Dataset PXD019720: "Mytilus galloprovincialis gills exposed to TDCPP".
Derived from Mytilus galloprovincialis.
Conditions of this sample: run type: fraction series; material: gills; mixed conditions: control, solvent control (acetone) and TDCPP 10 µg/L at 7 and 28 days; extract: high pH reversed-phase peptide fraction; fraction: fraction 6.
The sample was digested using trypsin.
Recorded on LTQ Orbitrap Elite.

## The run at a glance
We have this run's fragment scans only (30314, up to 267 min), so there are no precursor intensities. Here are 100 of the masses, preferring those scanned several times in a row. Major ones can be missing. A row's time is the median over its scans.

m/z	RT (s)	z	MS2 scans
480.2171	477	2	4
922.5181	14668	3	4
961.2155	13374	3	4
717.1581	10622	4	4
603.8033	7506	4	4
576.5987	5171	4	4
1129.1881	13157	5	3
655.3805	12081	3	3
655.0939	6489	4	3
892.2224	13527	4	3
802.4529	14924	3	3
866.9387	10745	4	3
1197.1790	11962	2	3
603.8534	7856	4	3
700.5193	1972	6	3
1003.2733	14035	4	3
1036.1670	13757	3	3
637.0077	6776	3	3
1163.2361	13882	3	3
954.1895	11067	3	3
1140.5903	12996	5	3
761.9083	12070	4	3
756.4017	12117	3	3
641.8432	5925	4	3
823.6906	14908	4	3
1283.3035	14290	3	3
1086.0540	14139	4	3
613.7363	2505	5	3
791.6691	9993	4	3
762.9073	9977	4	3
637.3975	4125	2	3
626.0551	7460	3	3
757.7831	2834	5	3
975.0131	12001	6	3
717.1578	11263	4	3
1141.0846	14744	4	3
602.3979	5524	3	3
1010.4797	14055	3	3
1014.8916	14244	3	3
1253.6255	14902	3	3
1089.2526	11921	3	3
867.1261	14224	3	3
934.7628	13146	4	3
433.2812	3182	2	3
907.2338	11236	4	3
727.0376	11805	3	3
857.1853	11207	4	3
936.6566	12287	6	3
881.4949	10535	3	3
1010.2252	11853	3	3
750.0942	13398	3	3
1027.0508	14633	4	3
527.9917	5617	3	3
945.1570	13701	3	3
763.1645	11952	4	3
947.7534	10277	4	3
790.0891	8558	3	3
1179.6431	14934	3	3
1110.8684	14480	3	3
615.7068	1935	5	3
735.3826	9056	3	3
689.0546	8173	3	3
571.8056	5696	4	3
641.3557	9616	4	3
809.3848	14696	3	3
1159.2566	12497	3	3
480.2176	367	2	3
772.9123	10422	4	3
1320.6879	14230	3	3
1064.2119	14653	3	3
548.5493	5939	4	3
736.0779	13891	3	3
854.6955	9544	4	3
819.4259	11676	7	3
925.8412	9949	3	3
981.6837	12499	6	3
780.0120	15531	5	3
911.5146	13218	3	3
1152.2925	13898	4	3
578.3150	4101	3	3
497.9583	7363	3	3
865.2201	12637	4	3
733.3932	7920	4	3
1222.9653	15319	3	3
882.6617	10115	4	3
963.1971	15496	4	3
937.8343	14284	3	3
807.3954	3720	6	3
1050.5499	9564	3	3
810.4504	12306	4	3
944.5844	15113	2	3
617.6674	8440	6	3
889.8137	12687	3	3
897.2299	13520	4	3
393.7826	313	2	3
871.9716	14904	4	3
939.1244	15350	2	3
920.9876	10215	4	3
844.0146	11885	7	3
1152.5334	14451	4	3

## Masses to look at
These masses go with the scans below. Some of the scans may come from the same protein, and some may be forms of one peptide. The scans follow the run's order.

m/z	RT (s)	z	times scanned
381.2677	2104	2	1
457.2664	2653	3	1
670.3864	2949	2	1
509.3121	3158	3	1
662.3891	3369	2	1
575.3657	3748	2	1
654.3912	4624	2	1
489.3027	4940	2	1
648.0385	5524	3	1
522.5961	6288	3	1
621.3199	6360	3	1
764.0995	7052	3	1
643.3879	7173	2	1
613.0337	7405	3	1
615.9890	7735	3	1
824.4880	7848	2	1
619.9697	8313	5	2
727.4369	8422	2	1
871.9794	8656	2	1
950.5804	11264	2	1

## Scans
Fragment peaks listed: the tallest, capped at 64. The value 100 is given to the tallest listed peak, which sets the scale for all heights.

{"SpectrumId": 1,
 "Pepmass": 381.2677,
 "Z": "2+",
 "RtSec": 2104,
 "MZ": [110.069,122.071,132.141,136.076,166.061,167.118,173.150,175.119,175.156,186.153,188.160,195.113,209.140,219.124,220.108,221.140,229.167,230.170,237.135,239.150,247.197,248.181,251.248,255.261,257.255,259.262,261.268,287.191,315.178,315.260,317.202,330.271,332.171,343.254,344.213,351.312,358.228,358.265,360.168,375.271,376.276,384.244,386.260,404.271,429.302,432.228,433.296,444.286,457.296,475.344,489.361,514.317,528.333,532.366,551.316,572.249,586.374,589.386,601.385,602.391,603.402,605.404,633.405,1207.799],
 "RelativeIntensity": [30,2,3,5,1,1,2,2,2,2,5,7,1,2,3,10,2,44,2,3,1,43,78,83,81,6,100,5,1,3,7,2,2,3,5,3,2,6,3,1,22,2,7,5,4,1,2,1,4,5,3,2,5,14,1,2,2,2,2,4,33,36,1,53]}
Proposed peptides: unknown

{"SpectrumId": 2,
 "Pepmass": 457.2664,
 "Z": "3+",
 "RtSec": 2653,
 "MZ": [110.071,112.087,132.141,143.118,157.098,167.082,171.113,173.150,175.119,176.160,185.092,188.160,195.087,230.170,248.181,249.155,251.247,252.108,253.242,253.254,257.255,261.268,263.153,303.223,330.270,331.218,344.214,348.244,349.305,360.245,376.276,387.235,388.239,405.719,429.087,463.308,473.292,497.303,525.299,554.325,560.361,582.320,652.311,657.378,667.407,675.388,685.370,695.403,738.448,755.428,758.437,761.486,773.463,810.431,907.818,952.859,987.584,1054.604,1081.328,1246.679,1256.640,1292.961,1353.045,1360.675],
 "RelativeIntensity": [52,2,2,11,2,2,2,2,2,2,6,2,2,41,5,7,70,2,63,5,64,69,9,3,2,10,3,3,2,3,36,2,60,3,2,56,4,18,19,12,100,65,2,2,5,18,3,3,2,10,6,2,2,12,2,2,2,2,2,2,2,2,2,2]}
Proposed peptides:
1. (tmt)-TGHGIDPSK(tmt), 99%
Source protein: CCHC-type domain-containing protein (MGAL_10B061343, A0A8B6F950)
Marked peaks: H immonium at 110.071, int. GI-CO at 143.118, int. PS-CO at 157.098, int. PS-H2O at 167.082, int. GI at 171.113, int. PS at 185.092, int. GH at 195.087, cleaved tag at 230.170, int. GHG at 252.108, b3 2+ at 263.153, a1 at 303.223, b1 at 331.218, a2 at 360.245, y1 at 376.276, b2 at 388.239, b6 2+ at 405.719, y2 at 463.308, a3 at 497.303, b3 at 525.299, a4 at 554.325, y3 at 560.361, b4 at 582.320, y4-H2O at 657.378, a5 at 667.407, y4 at 675.388, b5 at 695.403, b6 at 810.431

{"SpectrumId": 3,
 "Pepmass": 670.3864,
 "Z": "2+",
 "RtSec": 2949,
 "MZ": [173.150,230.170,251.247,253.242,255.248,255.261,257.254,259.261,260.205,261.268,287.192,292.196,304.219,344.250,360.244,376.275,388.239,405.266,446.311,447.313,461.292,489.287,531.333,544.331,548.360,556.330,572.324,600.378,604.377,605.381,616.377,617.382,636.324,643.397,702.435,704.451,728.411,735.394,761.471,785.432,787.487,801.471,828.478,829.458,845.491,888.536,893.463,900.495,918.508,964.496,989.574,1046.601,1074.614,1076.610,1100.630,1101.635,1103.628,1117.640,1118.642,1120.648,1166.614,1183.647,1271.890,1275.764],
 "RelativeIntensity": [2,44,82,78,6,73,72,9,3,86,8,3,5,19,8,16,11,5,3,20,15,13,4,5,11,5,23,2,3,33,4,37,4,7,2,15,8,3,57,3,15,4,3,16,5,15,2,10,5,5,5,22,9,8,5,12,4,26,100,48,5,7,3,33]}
Proposed peptides:
1. (tmt)-GTTM(ox)VGTAK(tmt), 90%
Source protein: Uncharacterized protein (MGAL_10B086790, A0A8B6C5U0)
Marked peaks: cleaved tag at 230.170, b1 at 287.192, a2 at 360.244, y1 at 376.275, b2 at 388.239, y2 at 447.313, a3 at 461.292, b3 at 489.287, y3-NH3 at 531.333, y3 at 548.360, b4-CH4SO at 572.324, y4 at 605.381, b4 at 636.324, y5 at 704.451, b6-CH4SO at 728.411, b5 at 735.394, y6-CH4SO at 787.487, b7-CH4SO at 829.458, y7-CH4SO at 888.536, b7 at 893.463, b8-CH4SO at 900.495, b8 at 964.496

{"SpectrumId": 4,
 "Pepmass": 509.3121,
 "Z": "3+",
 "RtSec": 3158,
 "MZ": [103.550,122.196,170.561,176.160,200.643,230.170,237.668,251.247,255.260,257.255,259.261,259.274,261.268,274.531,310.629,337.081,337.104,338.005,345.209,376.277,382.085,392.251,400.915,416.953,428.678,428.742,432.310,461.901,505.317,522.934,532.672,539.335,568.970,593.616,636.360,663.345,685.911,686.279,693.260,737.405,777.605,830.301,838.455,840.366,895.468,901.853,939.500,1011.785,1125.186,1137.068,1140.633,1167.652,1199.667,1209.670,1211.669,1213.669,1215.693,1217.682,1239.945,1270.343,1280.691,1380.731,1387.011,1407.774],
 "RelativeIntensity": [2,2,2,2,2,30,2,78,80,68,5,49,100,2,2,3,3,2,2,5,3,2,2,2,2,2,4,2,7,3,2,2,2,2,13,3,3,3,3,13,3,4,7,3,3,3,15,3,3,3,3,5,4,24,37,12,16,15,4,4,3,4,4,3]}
Proposed peptides:
1. (tmt)-K(tmt)TTTMEK(tmt), 90%
Source protein: Uncharacterized protein (MGAL_10B086790, A0A8B6C5U0)
Marked peaks: cleaved tag at 230.170, y1 at 376.277, y2 at 505.317, y3 at 636.360, y4 at 737.405, y5 at 838.455, y6 at 939.500

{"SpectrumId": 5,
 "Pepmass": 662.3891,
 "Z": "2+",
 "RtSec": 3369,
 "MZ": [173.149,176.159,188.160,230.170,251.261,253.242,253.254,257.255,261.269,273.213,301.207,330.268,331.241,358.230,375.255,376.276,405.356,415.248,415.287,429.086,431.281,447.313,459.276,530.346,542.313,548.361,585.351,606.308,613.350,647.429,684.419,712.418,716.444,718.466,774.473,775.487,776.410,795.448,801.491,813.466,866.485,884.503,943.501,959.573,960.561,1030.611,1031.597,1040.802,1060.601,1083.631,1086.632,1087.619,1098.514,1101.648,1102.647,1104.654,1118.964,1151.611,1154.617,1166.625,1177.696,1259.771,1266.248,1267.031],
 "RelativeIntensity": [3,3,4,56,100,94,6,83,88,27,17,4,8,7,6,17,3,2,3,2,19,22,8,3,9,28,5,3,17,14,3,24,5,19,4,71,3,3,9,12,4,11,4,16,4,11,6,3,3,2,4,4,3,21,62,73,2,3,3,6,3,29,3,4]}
Proposed peptides:
1. (tmt)-AGTM(ox)AVTAK(tmt), 98%
Source protein: a variant or close relative of Uncharacterized protein (MGAL_10B086790, A0A8B6C5U0)
Marked peaks: cleaved tag at 230.170, a1 at 273.213, b1 at 301.207, b2 at 358.230, y1 at 376.276, a3 at 431.281, y2 at 447.313, b3 at 459.276, y3-H2O at 530.346, b4-CH4SO at 542.313, y3 at 548.361, b4 at 606.308, b5-CH4SO at 613.350, y4 at 647.429, b6-CH4SO at 712.418, y5 at 718.466, b6 at 776.410, b7-CH4SO at 813.466, b8-CH4SO at 884.503, y8-CH4SO at 959.573

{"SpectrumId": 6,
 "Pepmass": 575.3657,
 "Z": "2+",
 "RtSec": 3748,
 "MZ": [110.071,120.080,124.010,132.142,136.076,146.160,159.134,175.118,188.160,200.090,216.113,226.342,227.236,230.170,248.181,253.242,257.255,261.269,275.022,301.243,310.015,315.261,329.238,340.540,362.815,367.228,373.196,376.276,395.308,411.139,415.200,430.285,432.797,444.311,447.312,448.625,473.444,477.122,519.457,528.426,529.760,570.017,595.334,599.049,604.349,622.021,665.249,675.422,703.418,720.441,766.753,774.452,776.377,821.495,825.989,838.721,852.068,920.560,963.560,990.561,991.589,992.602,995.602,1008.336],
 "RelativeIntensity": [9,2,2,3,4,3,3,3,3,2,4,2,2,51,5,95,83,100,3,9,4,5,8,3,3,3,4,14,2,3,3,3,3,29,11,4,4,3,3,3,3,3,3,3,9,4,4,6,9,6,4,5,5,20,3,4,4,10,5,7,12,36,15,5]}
Proposed peptides:
1. (tmt)-VTSSVAK(tmt), 40%
Source protein: Protein phosphatase 1 regulatory subunit 36 (MGAL_10B029430, A0A8B6CIU6), if the peptide is right
Marked peaks: cleaved tag at 230.170, a1 at 301.243, b1 at 329.238, y1 at 376.276, b2 at 430.285, y2 at 447.312, b4 at 604.349, a5 at 675.422, b5 at 703.418, y5 at 720.441, b6 at 774.452, y6 at 821.495

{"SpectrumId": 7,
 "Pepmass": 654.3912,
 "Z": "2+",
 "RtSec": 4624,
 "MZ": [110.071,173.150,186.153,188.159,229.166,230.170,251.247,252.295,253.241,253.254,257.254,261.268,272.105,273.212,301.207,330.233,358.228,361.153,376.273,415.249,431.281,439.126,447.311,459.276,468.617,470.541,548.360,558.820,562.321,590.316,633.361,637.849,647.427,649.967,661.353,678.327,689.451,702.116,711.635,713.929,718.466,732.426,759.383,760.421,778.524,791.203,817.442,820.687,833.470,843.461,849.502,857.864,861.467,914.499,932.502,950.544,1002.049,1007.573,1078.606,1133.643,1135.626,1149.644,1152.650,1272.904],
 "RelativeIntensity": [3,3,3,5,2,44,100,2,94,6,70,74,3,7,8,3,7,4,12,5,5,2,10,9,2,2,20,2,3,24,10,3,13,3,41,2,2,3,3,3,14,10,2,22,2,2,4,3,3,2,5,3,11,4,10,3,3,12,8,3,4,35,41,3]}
Relative to scan 5, this peptide measures about 16.00 Da lighter. Recurring here: that scan's b1, b2, b3, y1, y2, y3, y4 and y5. Moved by the same mass: that scan's b4 to 590.316, b6 to 760.421.
Proposed peptides:
1. (tmt)-AGTMAVTAK(tmt), 99%
Source protein: a variant or close relative of Uncharacterized protein (MGAL_10B086790, A0A8B6C5U0)
Marked peaks: cleaved tag at 230.170, a1 at 273.212, b1 at 301.207, a2 at 330.233, b2 at 358.228, int. GTMA at 361.153, y1 at 376.273, a3 at 431.281, y2 at 447.311, b3 at 459.276, y3 at 548.360, a4 at 562.321, b4 at 590.316, a5 at 633.361, y4 at 647.427, b5 at 661.353, y5 at 718.466, a6 at 732.426, b6 at 760.421, a7 at 833.470, b7-H2O at 843.461, y6 at 849.502, b7 at 861.467, b8-H2O at 914.499, b8 at 932.502, y7 at 950.544, y8 at 1007.573

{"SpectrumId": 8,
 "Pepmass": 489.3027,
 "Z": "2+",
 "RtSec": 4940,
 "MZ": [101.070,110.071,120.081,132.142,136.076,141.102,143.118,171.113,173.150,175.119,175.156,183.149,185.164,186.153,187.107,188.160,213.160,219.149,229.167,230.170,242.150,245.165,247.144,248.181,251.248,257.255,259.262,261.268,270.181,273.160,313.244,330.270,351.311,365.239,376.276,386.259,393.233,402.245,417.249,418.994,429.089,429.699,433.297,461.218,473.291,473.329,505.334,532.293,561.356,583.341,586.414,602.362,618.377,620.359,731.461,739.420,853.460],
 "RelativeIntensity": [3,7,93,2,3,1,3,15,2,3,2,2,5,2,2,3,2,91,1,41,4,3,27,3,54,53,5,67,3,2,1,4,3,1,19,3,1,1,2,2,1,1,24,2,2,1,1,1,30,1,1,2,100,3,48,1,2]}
Proposed peptides:
1. FVLGAGGK(tmt), 95%
Source protein: UDP-N-acetylglucosamine diphosphorylase (MGAL_10B049153, A0A8B6DNN5)
Marked peaks: F immonium at 120.081, int. LG-CO at 143.118, int. LG at 171.113, int. VL-CO at 185.164, int. VL at 213.160, a2 at 219.149, cleaved tag at 230.170, int. LGA at 242.150, b2 at 247.144, int. VLG at 270.181, y1 at 376.276, b4 at 417.249, y2 at 433.297, y3-NH3 at 473.291, y4 at 561.356, y5 at 618.377, y6 at 731.461

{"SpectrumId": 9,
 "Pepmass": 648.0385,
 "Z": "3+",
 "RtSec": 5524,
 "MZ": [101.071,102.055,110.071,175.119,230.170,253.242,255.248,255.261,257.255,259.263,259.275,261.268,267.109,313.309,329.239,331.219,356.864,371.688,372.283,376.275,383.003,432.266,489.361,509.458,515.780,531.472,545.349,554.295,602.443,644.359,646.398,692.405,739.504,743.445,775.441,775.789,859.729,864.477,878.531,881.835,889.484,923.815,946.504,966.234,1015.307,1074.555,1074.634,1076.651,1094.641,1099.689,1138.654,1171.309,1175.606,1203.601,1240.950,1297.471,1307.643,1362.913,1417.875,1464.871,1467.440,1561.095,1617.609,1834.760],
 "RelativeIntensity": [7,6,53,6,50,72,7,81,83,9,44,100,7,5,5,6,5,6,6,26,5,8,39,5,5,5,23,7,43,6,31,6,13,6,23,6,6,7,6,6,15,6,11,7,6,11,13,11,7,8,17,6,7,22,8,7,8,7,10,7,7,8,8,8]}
Proposed peptides:
1. (tmt)-TTLTENGQEHLLK(tmt), 99%
Source protein: UDP-N-acetylglucosamine diphosphorylase (MGAL_10B049153, A0A8B6DNN5)
Marked peaks: Q immonium at 101.071, E immonium at 102.055, H immonium at 110.071, cleaved tag at 230.170, b1 at 331.219, y1 at 376.275, b2 at 432.266, y2 at 489.361, b3 at 545.349, y3 at 602.443, b4 at 646.398, y4 at 739.504, b5 at 775.441, b6 at 889.484, b7 at 946.504, b8 at 1074.555, a9 at 1175.606, b9 at 1203.601

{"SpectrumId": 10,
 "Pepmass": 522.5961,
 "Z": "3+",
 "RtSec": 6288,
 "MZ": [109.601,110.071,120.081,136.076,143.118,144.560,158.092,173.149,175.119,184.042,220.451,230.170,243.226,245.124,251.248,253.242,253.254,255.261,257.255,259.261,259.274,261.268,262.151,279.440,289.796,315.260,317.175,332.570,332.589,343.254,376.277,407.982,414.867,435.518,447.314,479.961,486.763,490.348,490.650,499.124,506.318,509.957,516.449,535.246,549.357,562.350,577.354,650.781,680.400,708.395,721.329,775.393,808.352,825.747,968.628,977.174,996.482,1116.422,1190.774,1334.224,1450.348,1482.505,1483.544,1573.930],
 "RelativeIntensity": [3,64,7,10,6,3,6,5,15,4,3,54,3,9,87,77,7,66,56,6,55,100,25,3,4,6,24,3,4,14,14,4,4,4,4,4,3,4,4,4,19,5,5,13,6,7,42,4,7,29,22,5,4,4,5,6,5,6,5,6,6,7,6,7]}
Proposed peptides:
1. (tmt)-IYAMHWASDSR, 99%
Source protein: Uncharacterized protein (MGAL_10B069529, A0A8B6HCN8)
Marked peaks: H immonium at 110.071, Y immonium at 136.076, y1-NH3 at 158.092, y1 at 175.119, cleaved tag at 230.170, y2-NH3 at 245.124, y2 at 262.151, a1 at 315.260, b1 at 343.254, b2 at 506.318, y5 at 535.246, a3 at 549.357, b3 at 577.354, a4 at 680.400, b4 at 708.395, y6 at 721.329

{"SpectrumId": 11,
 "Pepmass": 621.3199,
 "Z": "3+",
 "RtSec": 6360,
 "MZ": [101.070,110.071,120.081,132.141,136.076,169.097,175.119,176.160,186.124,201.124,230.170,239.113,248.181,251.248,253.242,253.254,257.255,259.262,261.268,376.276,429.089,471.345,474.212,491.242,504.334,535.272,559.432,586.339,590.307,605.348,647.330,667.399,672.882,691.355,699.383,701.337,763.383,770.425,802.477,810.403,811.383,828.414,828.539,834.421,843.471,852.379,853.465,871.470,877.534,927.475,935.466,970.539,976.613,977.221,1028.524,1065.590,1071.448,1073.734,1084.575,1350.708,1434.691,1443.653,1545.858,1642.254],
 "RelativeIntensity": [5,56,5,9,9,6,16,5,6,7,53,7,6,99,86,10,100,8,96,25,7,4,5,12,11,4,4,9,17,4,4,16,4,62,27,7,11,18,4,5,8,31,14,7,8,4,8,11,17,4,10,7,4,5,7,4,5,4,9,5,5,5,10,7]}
Proposed peptides:
1. (tmt)-M(ox)GTLDATVHTVMANR, 99%
Source protein: protein disulfide-isomerase (MGAL_10B043772, A0A8B6FXU3)
Marked peaks: H immonium at 110.071, y1 at 175.119, cleaved tag at 230.170, y4-NH3 at 474.212, y4 at 491.242, b3 at 535.272, y5 at 590.307, y6 at 691.355, b5-CH4SO at 699.383, b5 at 763.383, b6-CH4SO at 770.425, y7-H2O at 810.403, y7-NH3 at 811.383, y7 at 828.414, b6 at 834.421, b7-CH4SO at 871.470, y8 at 927.475, b7 at 935.466, b8-CH4SO at 970.539, y9 at 1028.524

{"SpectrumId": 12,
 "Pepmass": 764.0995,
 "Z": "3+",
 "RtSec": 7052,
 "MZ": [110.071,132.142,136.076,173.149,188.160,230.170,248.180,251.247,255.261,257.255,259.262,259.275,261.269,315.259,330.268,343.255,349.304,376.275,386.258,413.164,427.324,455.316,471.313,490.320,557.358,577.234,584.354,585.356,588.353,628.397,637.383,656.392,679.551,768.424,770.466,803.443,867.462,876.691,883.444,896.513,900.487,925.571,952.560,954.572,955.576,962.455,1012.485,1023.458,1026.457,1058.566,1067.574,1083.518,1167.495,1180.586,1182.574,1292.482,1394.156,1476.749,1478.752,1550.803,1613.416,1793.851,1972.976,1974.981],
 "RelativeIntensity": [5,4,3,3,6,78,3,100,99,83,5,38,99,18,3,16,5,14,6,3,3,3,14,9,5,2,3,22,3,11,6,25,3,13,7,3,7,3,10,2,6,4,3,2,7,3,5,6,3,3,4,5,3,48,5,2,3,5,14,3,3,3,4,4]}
Proposed peptides:
1. (tmt)-IQNAPK(tmt)PAEDMFNK(tmt), 99%
Source protein: Sperm microtubule inner protein 1 C-terminal domain-containing protein (MGAL_10B024071, A0A8B6G6D6)
Marked peaks: cleaved tag at 230.170, a1 at 315.259, b1 at 343.255, y1 at 376.275, int. PAED at 413.164, b2 at 471.313, y2 at 490.320, a3 at 557.358, b3 at 585.356, a4 at 628.397, y3 at 637.383, b4 at 656.392, y4 at 768.424, y5 at 883.444, y6 at 1012.485, y7 at 1083.518, y8 at 1180.586

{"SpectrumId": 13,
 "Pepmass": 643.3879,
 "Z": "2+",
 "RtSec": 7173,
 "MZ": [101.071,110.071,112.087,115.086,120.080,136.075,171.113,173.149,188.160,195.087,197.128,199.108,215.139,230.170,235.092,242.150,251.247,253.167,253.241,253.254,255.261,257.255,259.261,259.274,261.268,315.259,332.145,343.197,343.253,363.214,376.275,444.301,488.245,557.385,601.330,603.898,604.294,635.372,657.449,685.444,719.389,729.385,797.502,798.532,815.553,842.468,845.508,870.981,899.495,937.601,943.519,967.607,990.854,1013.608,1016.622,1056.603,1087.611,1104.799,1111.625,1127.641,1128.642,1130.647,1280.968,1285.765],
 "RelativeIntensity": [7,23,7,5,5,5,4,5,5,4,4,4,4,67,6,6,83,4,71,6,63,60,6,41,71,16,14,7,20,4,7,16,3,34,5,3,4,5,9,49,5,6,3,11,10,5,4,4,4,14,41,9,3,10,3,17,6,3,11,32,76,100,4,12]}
Proposed peptides:
1. (tmt)-ITLQIRPTD, 99%
Source protein: Centriolar protein POC1 (MGAL_10B091390, A0A8B6GCW0)
Marked peaks: Q immonium at 101.071, R-NH3 immonium at 112.087, cleaved tag at 230.170, y2 at 235.092, a1 at 315.259, y3 at 332.145, int. TLQ at 343.197, b1 at 343.253, b2 at 444.301, y4 at 488.245, b3 at 557.385, y5 at 601.330, a4 at 657.449, b4 at 685.444, y6 at 729.385, b5 at 798.532, y7 at 842.468, b6-NH3 at 937.601, y8 at 943.519, precursor at 1285.765

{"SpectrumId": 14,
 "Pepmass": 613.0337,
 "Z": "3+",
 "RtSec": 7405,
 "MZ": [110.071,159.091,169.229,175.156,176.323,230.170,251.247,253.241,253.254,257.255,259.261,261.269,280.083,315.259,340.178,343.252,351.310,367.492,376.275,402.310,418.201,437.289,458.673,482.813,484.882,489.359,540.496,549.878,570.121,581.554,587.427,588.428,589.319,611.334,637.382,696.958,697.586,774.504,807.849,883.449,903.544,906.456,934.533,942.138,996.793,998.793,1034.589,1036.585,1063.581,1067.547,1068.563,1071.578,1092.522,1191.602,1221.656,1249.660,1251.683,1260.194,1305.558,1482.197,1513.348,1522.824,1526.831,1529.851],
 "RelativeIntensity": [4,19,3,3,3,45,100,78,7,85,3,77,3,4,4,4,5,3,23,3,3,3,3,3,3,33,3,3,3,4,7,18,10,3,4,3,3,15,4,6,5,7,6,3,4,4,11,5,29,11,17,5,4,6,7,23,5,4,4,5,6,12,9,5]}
Proposed peptides:
1. (tmt)-K(tmt)SEMEWVIK(tmt), 99%
Source protein: Heterogeneous nuclear ribonucleoprotein F/H (MGAL_10B079349, A0A8B6DV60)
Marked peaks: W immonium at 159.091, cleaved tag at 230.170, y1 at 376.275, y2 at 489.359, b1 at 587.427, y3 at 588.428, y4 at 774.504, y5 at 903.544, b4 at 934.533, y6 at 1034.589, b5 at 1063.581, b6 at 1249.660

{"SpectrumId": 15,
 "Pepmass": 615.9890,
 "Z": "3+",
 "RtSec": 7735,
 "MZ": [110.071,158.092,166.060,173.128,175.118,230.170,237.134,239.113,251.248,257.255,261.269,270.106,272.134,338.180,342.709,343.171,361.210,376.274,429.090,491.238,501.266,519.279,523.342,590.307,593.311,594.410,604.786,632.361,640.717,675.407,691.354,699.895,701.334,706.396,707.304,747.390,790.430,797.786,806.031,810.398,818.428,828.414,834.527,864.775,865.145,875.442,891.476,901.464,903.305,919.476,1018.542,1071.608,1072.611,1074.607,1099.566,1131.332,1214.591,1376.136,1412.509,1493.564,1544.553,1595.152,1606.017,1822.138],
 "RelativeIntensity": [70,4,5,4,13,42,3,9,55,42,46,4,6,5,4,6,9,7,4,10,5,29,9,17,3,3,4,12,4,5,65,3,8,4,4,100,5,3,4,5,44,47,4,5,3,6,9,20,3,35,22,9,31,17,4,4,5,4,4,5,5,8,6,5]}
Relative to scan 11, this peptide measures about 15.99 Da lighter. Shared peaks include scan 11's y1, y4, y5, y6 and y7. Shifted by that mass: that scan's b3 to 519.279, b5 to 747.390, b6 to 818.428, b7 to 919.476.
Proposed peptides:
1. (tmt)-MGTLDATVHTVMANR, 99%
Source protein: protein disulfide-isomerase (MGAL_10B043772, A0A8B6FXU3)
Marked peaks: H immonium at 110.071, y1-NH3 at 158.092, y1 at 175.118, cleaved tag at 230.170, int. VH at 237.134, int. HT at 239.113, y2-NH3 at 272.134, int. TVH at 338.180, y3-NH3 at 343.171, b1 at 361.210, y4 at 491.238, b3-H2O at 501.266, b3 at 519.279, y5 at 590.307, b4 at 632.361, y6 at 691.354, b5 at 747.390, a6 at 790.430, y7-H2O at 810.398, b6 at 818.428, y7 at 828.414, a7 at 891.476, b7-H2O at 901.464, b7 at 919.476, b8 at 1018.542, y10 at 1099.566, y11 at 1214.591

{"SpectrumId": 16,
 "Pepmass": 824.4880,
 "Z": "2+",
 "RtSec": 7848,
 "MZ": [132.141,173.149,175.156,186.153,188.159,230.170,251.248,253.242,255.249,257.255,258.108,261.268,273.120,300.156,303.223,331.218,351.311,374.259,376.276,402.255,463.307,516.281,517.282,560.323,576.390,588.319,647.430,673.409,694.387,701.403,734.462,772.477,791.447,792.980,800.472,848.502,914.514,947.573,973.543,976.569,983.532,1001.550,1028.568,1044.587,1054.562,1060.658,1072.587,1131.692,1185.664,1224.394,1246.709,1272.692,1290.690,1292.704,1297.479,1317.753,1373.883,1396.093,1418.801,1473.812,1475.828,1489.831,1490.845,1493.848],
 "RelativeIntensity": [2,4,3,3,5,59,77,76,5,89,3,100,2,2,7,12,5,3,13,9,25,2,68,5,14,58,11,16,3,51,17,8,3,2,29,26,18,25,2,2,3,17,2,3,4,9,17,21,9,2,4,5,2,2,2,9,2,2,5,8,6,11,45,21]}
Proposed peptides:
1. (tmt)-TADAIVNSALSK(tmt), 99%
Source protein: protein disulfide-isomerase (MGAL_10B043772, A0A8B6FXU3)
Marked peaks: cleaved tag at 230.170, int. ADA at 258.108, int. NSA at 273.120, int. DAI at 300.156, a1 at 303.223, b1 at 331.218, a2 at 374.259, y1 at 376.276, b2 at 402.255, y2 at 463.307, b3 at 517.282, a4 at 560.323, y3 at 576.390, b4 at 588.319, y4 at 647.430, a5 at 673.409, b5 at 701.403, y5 at 734.462, a6 at 772.477, b6 at 800.472, y6 at 848.502, b7 at 914.514, y7 at 947.573, b8-H2O at 983.532, b8 at 1001.550, a9 at 1044.587, y8 at 1060.658, b9 at 1072.587, y9 at 1131.692, b10 at 1185.664, y10 at 1246.709, b11 at 1272.692, y11 at 1317.753

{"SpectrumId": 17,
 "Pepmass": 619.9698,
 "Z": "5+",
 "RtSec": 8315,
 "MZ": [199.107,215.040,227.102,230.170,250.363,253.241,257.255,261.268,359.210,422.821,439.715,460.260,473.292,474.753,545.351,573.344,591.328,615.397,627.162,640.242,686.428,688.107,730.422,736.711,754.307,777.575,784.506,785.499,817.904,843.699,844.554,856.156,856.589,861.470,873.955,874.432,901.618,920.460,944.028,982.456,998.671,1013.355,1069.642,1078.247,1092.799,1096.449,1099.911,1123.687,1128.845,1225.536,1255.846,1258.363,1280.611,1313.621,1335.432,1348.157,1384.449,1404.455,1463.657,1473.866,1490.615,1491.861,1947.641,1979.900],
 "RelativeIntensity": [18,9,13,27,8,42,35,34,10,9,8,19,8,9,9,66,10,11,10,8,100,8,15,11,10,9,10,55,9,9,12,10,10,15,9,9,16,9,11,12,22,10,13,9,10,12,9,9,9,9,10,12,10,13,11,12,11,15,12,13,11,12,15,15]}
Proposed peptides:
1. (tmt)-ETLLVMSGLK(tmt)DPEPEPPAK(tmt)K(tmt), 90%
Source protein: Uncharacterized protein (MGAL_10B086790, A0A8B6C5U0)
Marked peaks: cleaved tag at 230.170, b1 at 359.210, b2 at 460.260, a3 at 545.351, b3 at 573.344, b4 at 686.428, b5 at 785.499, y4 at 901.618, y5 at 998.671

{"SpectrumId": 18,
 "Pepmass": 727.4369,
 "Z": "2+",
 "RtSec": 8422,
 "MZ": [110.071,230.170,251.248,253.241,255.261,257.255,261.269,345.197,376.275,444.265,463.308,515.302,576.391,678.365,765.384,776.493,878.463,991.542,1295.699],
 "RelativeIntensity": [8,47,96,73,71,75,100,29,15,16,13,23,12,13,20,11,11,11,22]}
Proposed peptides:
1. (tmt)-DVAYSLLSK(tmt), 99%
Source protein: Fibronectin type-III domain-containing protein (MGAL_10B064184, A0A8B6H5W1)
Marked peaks: cleaved tag at 230.170, b1 at 345.197, y1 at 376.275, b2 at 444.265, y2 at 463.308, b3 at 515.302, y3 at 576.391, b4 at 678.365

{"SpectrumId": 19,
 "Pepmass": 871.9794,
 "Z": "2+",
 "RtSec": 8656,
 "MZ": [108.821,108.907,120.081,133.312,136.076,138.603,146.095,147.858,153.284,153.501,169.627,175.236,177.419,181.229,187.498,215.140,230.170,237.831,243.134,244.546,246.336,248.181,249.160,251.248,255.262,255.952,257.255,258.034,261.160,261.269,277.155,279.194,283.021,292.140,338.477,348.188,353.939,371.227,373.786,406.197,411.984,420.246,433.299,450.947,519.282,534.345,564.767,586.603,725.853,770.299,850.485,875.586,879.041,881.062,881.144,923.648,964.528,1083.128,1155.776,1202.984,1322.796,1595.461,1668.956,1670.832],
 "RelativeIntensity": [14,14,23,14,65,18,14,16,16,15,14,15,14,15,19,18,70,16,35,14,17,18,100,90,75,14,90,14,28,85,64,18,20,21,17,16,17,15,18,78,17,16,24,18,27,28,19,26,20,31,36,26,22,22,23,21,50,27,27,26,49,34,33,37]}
Proposed peptides:
1. YIELFLNSTQTGK(tmt), 99%
Source protein: Heterogeneous nuclear ribonucleoprotein F/H (MGAL_10B079349, A0A8B6DV60)
Marked peaks: F immonium at 120.081, Y immonium at 136.076, cleaved tag at 230.170, a2 at 249.160, b2 at 277.155, b3 at 406.197, y2 at 433.299, b4 at 519.282, y3 at 534.345, y6 at 850.485, y7 at 964.528

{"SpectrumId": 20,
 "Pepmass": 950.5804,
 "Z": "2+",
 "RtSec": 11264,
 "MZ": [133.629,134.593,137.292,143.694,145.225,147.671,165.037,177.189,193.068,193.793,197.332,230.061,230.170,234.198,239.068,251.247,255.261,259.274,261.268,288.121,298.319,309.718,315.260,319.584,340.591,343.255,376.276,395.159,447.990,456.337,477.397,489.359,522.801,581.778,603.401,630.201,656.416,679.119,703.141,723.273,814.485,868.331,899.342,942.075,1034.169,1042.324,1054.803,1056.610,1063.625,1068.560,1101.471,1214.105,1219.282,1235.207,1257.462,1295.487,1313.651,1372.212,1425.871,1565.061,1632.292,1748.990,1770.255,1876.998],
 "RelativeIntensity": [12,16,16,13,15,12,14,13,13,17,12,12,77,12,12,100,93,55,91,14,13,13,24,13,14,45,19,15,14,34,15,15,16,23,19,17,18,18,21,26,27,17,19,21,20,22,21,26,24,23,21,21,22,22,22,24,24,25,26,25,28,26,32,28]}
Proposed peptides:
1. (tmt)-LLAESALEQLNLK(tmt), 99%
Source protein: WD repeat-containing protein 35 (MGAL_10B057887, A0A8B6BT49)
Marked peaks: cleaved tag at 230.170, a1 at 315.260, b1 at 343.255, y1 at 376.276, b2 at 456.337, y2 at 489.359, y3 at 603.401, b4 at 656.416, b6 at 814.485, b8 at 1056.610

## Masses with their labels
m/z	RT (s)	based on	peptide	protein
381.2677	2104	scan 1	unknown	-
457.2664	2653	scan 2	(tmt)-TGHGIDPSK(tmt)	CCHC-type domain-containing protein (A0A8B6F950)
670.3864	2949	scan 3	(tmt)-GTTM(ox)VGTAK(tmt)	Uncharacterized protein (A0A8B6C5U0)
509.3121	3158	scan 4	(tmt)-K(tmt)TTTMEK(tmt)	Uncharacterized protein (A0A8B6C5U0)
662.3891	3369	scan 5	(tmt)-AGTM(ox)AVTAK(tmt)	a variant or close relative of Uncharacterized protein (A0A8B6C5U0)
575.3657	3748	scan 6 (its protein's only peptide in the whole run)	(tmt)-VTSSVAK(tmt) (only a guess)	Protein phosphatase 1 regulatory subunit 36 (A0A8B6CIU6), if the peptide is right (rests on one peptide)
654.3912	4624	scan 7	(tmt)-AGTMAVTAK(tmt)	a variant or close relative of Uncharacterized protein (A0A8B6C5U0)
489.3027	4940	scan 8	FVLGAGGK(tmt)	UDP-N-acetylglucosamine diphosphorylase (A0A8B6DNN5)
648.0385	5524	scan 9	(tmt)-TTLTENGQEHLLK(tmt)	UDP-N-acetylglucosamine diphosphorylase (A0A8B6DNN5)
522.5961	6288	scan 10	(tmt)-IYAMHWASDSR	Uncharacterized protein (A0A8B6HCN8)
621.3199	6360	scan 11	(tmt)-M(ox)GTLDATVHTVMANR	protein disulfide-isomerase (A0A8B6FXU3)
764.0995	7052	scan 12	(tmt)-IQNAPK(tmt)PAEDMFNK(tmt)	Sperm microtubule inner protein 1 C-terminal domain-containing protein (A0A8B6G6D6)
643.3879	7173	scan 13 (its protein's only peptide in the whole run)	(tmt)-ITLQIRPTD	Centriolar protein POC1 (A0A8B6GCW0) (rests on one peptide)
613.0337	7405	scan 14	(tmt)-K(tmt)SEMEWVIK(tmt)	Heterogeneous nuclear ribonucleoprotein F/H (A0A8B6DV60)
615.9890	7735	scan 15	(tmt)-MGTLDATVHTVMANR	protein disulfide-isomerase (A0A8B6FXU3)
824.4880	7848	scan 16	(tmt)-TADAIVNSALSK(tmt)	protein disulfide-isomerase (A0A8B6FXU3)
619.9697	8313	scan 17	(tmt)-ETLLVMSGLK(tmt)DPEPEPPAK(tmt)K(tmt)	Uncharacterized protein (A0A8B6C5U0)
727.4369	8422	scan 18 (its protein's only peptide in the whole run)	(tmt)-DVAYSLLSK(tmt)	Fibronectin type-III domain-containing protein (A0A8B6H5W1) (rests on one peptide)
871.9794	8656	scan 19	YIELFLNSTQTGK(tmt)	Heterogeneous nuclear ribonucleoprotein F/H (A0A8B6DV60)
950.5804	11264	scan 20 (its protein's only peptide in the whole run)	(tmt)-LLAESALEQLNLK(tmt)	WD repeat-containing protein 35 (A0A8B6BT49) (rests on one peptide)

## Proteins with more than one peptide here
- Scans 3, 4, 5, 7 and 17: 4 peptides of Uncharacterized protein (MGAL_10B086790, A0A8B6C5U0) or of its close relatives.
- Scans 8 and 9: 2 peptides of UDP-N-acetylglucosamine diphosphorylase (MGAL_10B049153, A0A8B6DNN5). These scans cover residues 8-20 and 441-448 of its 519 residues.
- Scans 11, 15 and 16: 2 peptides of protein disulfide-isomerase (MGAL_10B043772, A0A8B6FXU3). These scans cover residues 73-84 and 172-186 of its 407 residues.
- Scans 14 and 19: 2 peptides of Heterogeneous nuclear ribonucleoprotein F/H (MGAL_10B079349, A0A8B6DV60). These scans cover residues 102-110 and 409-421 of its 513 residues.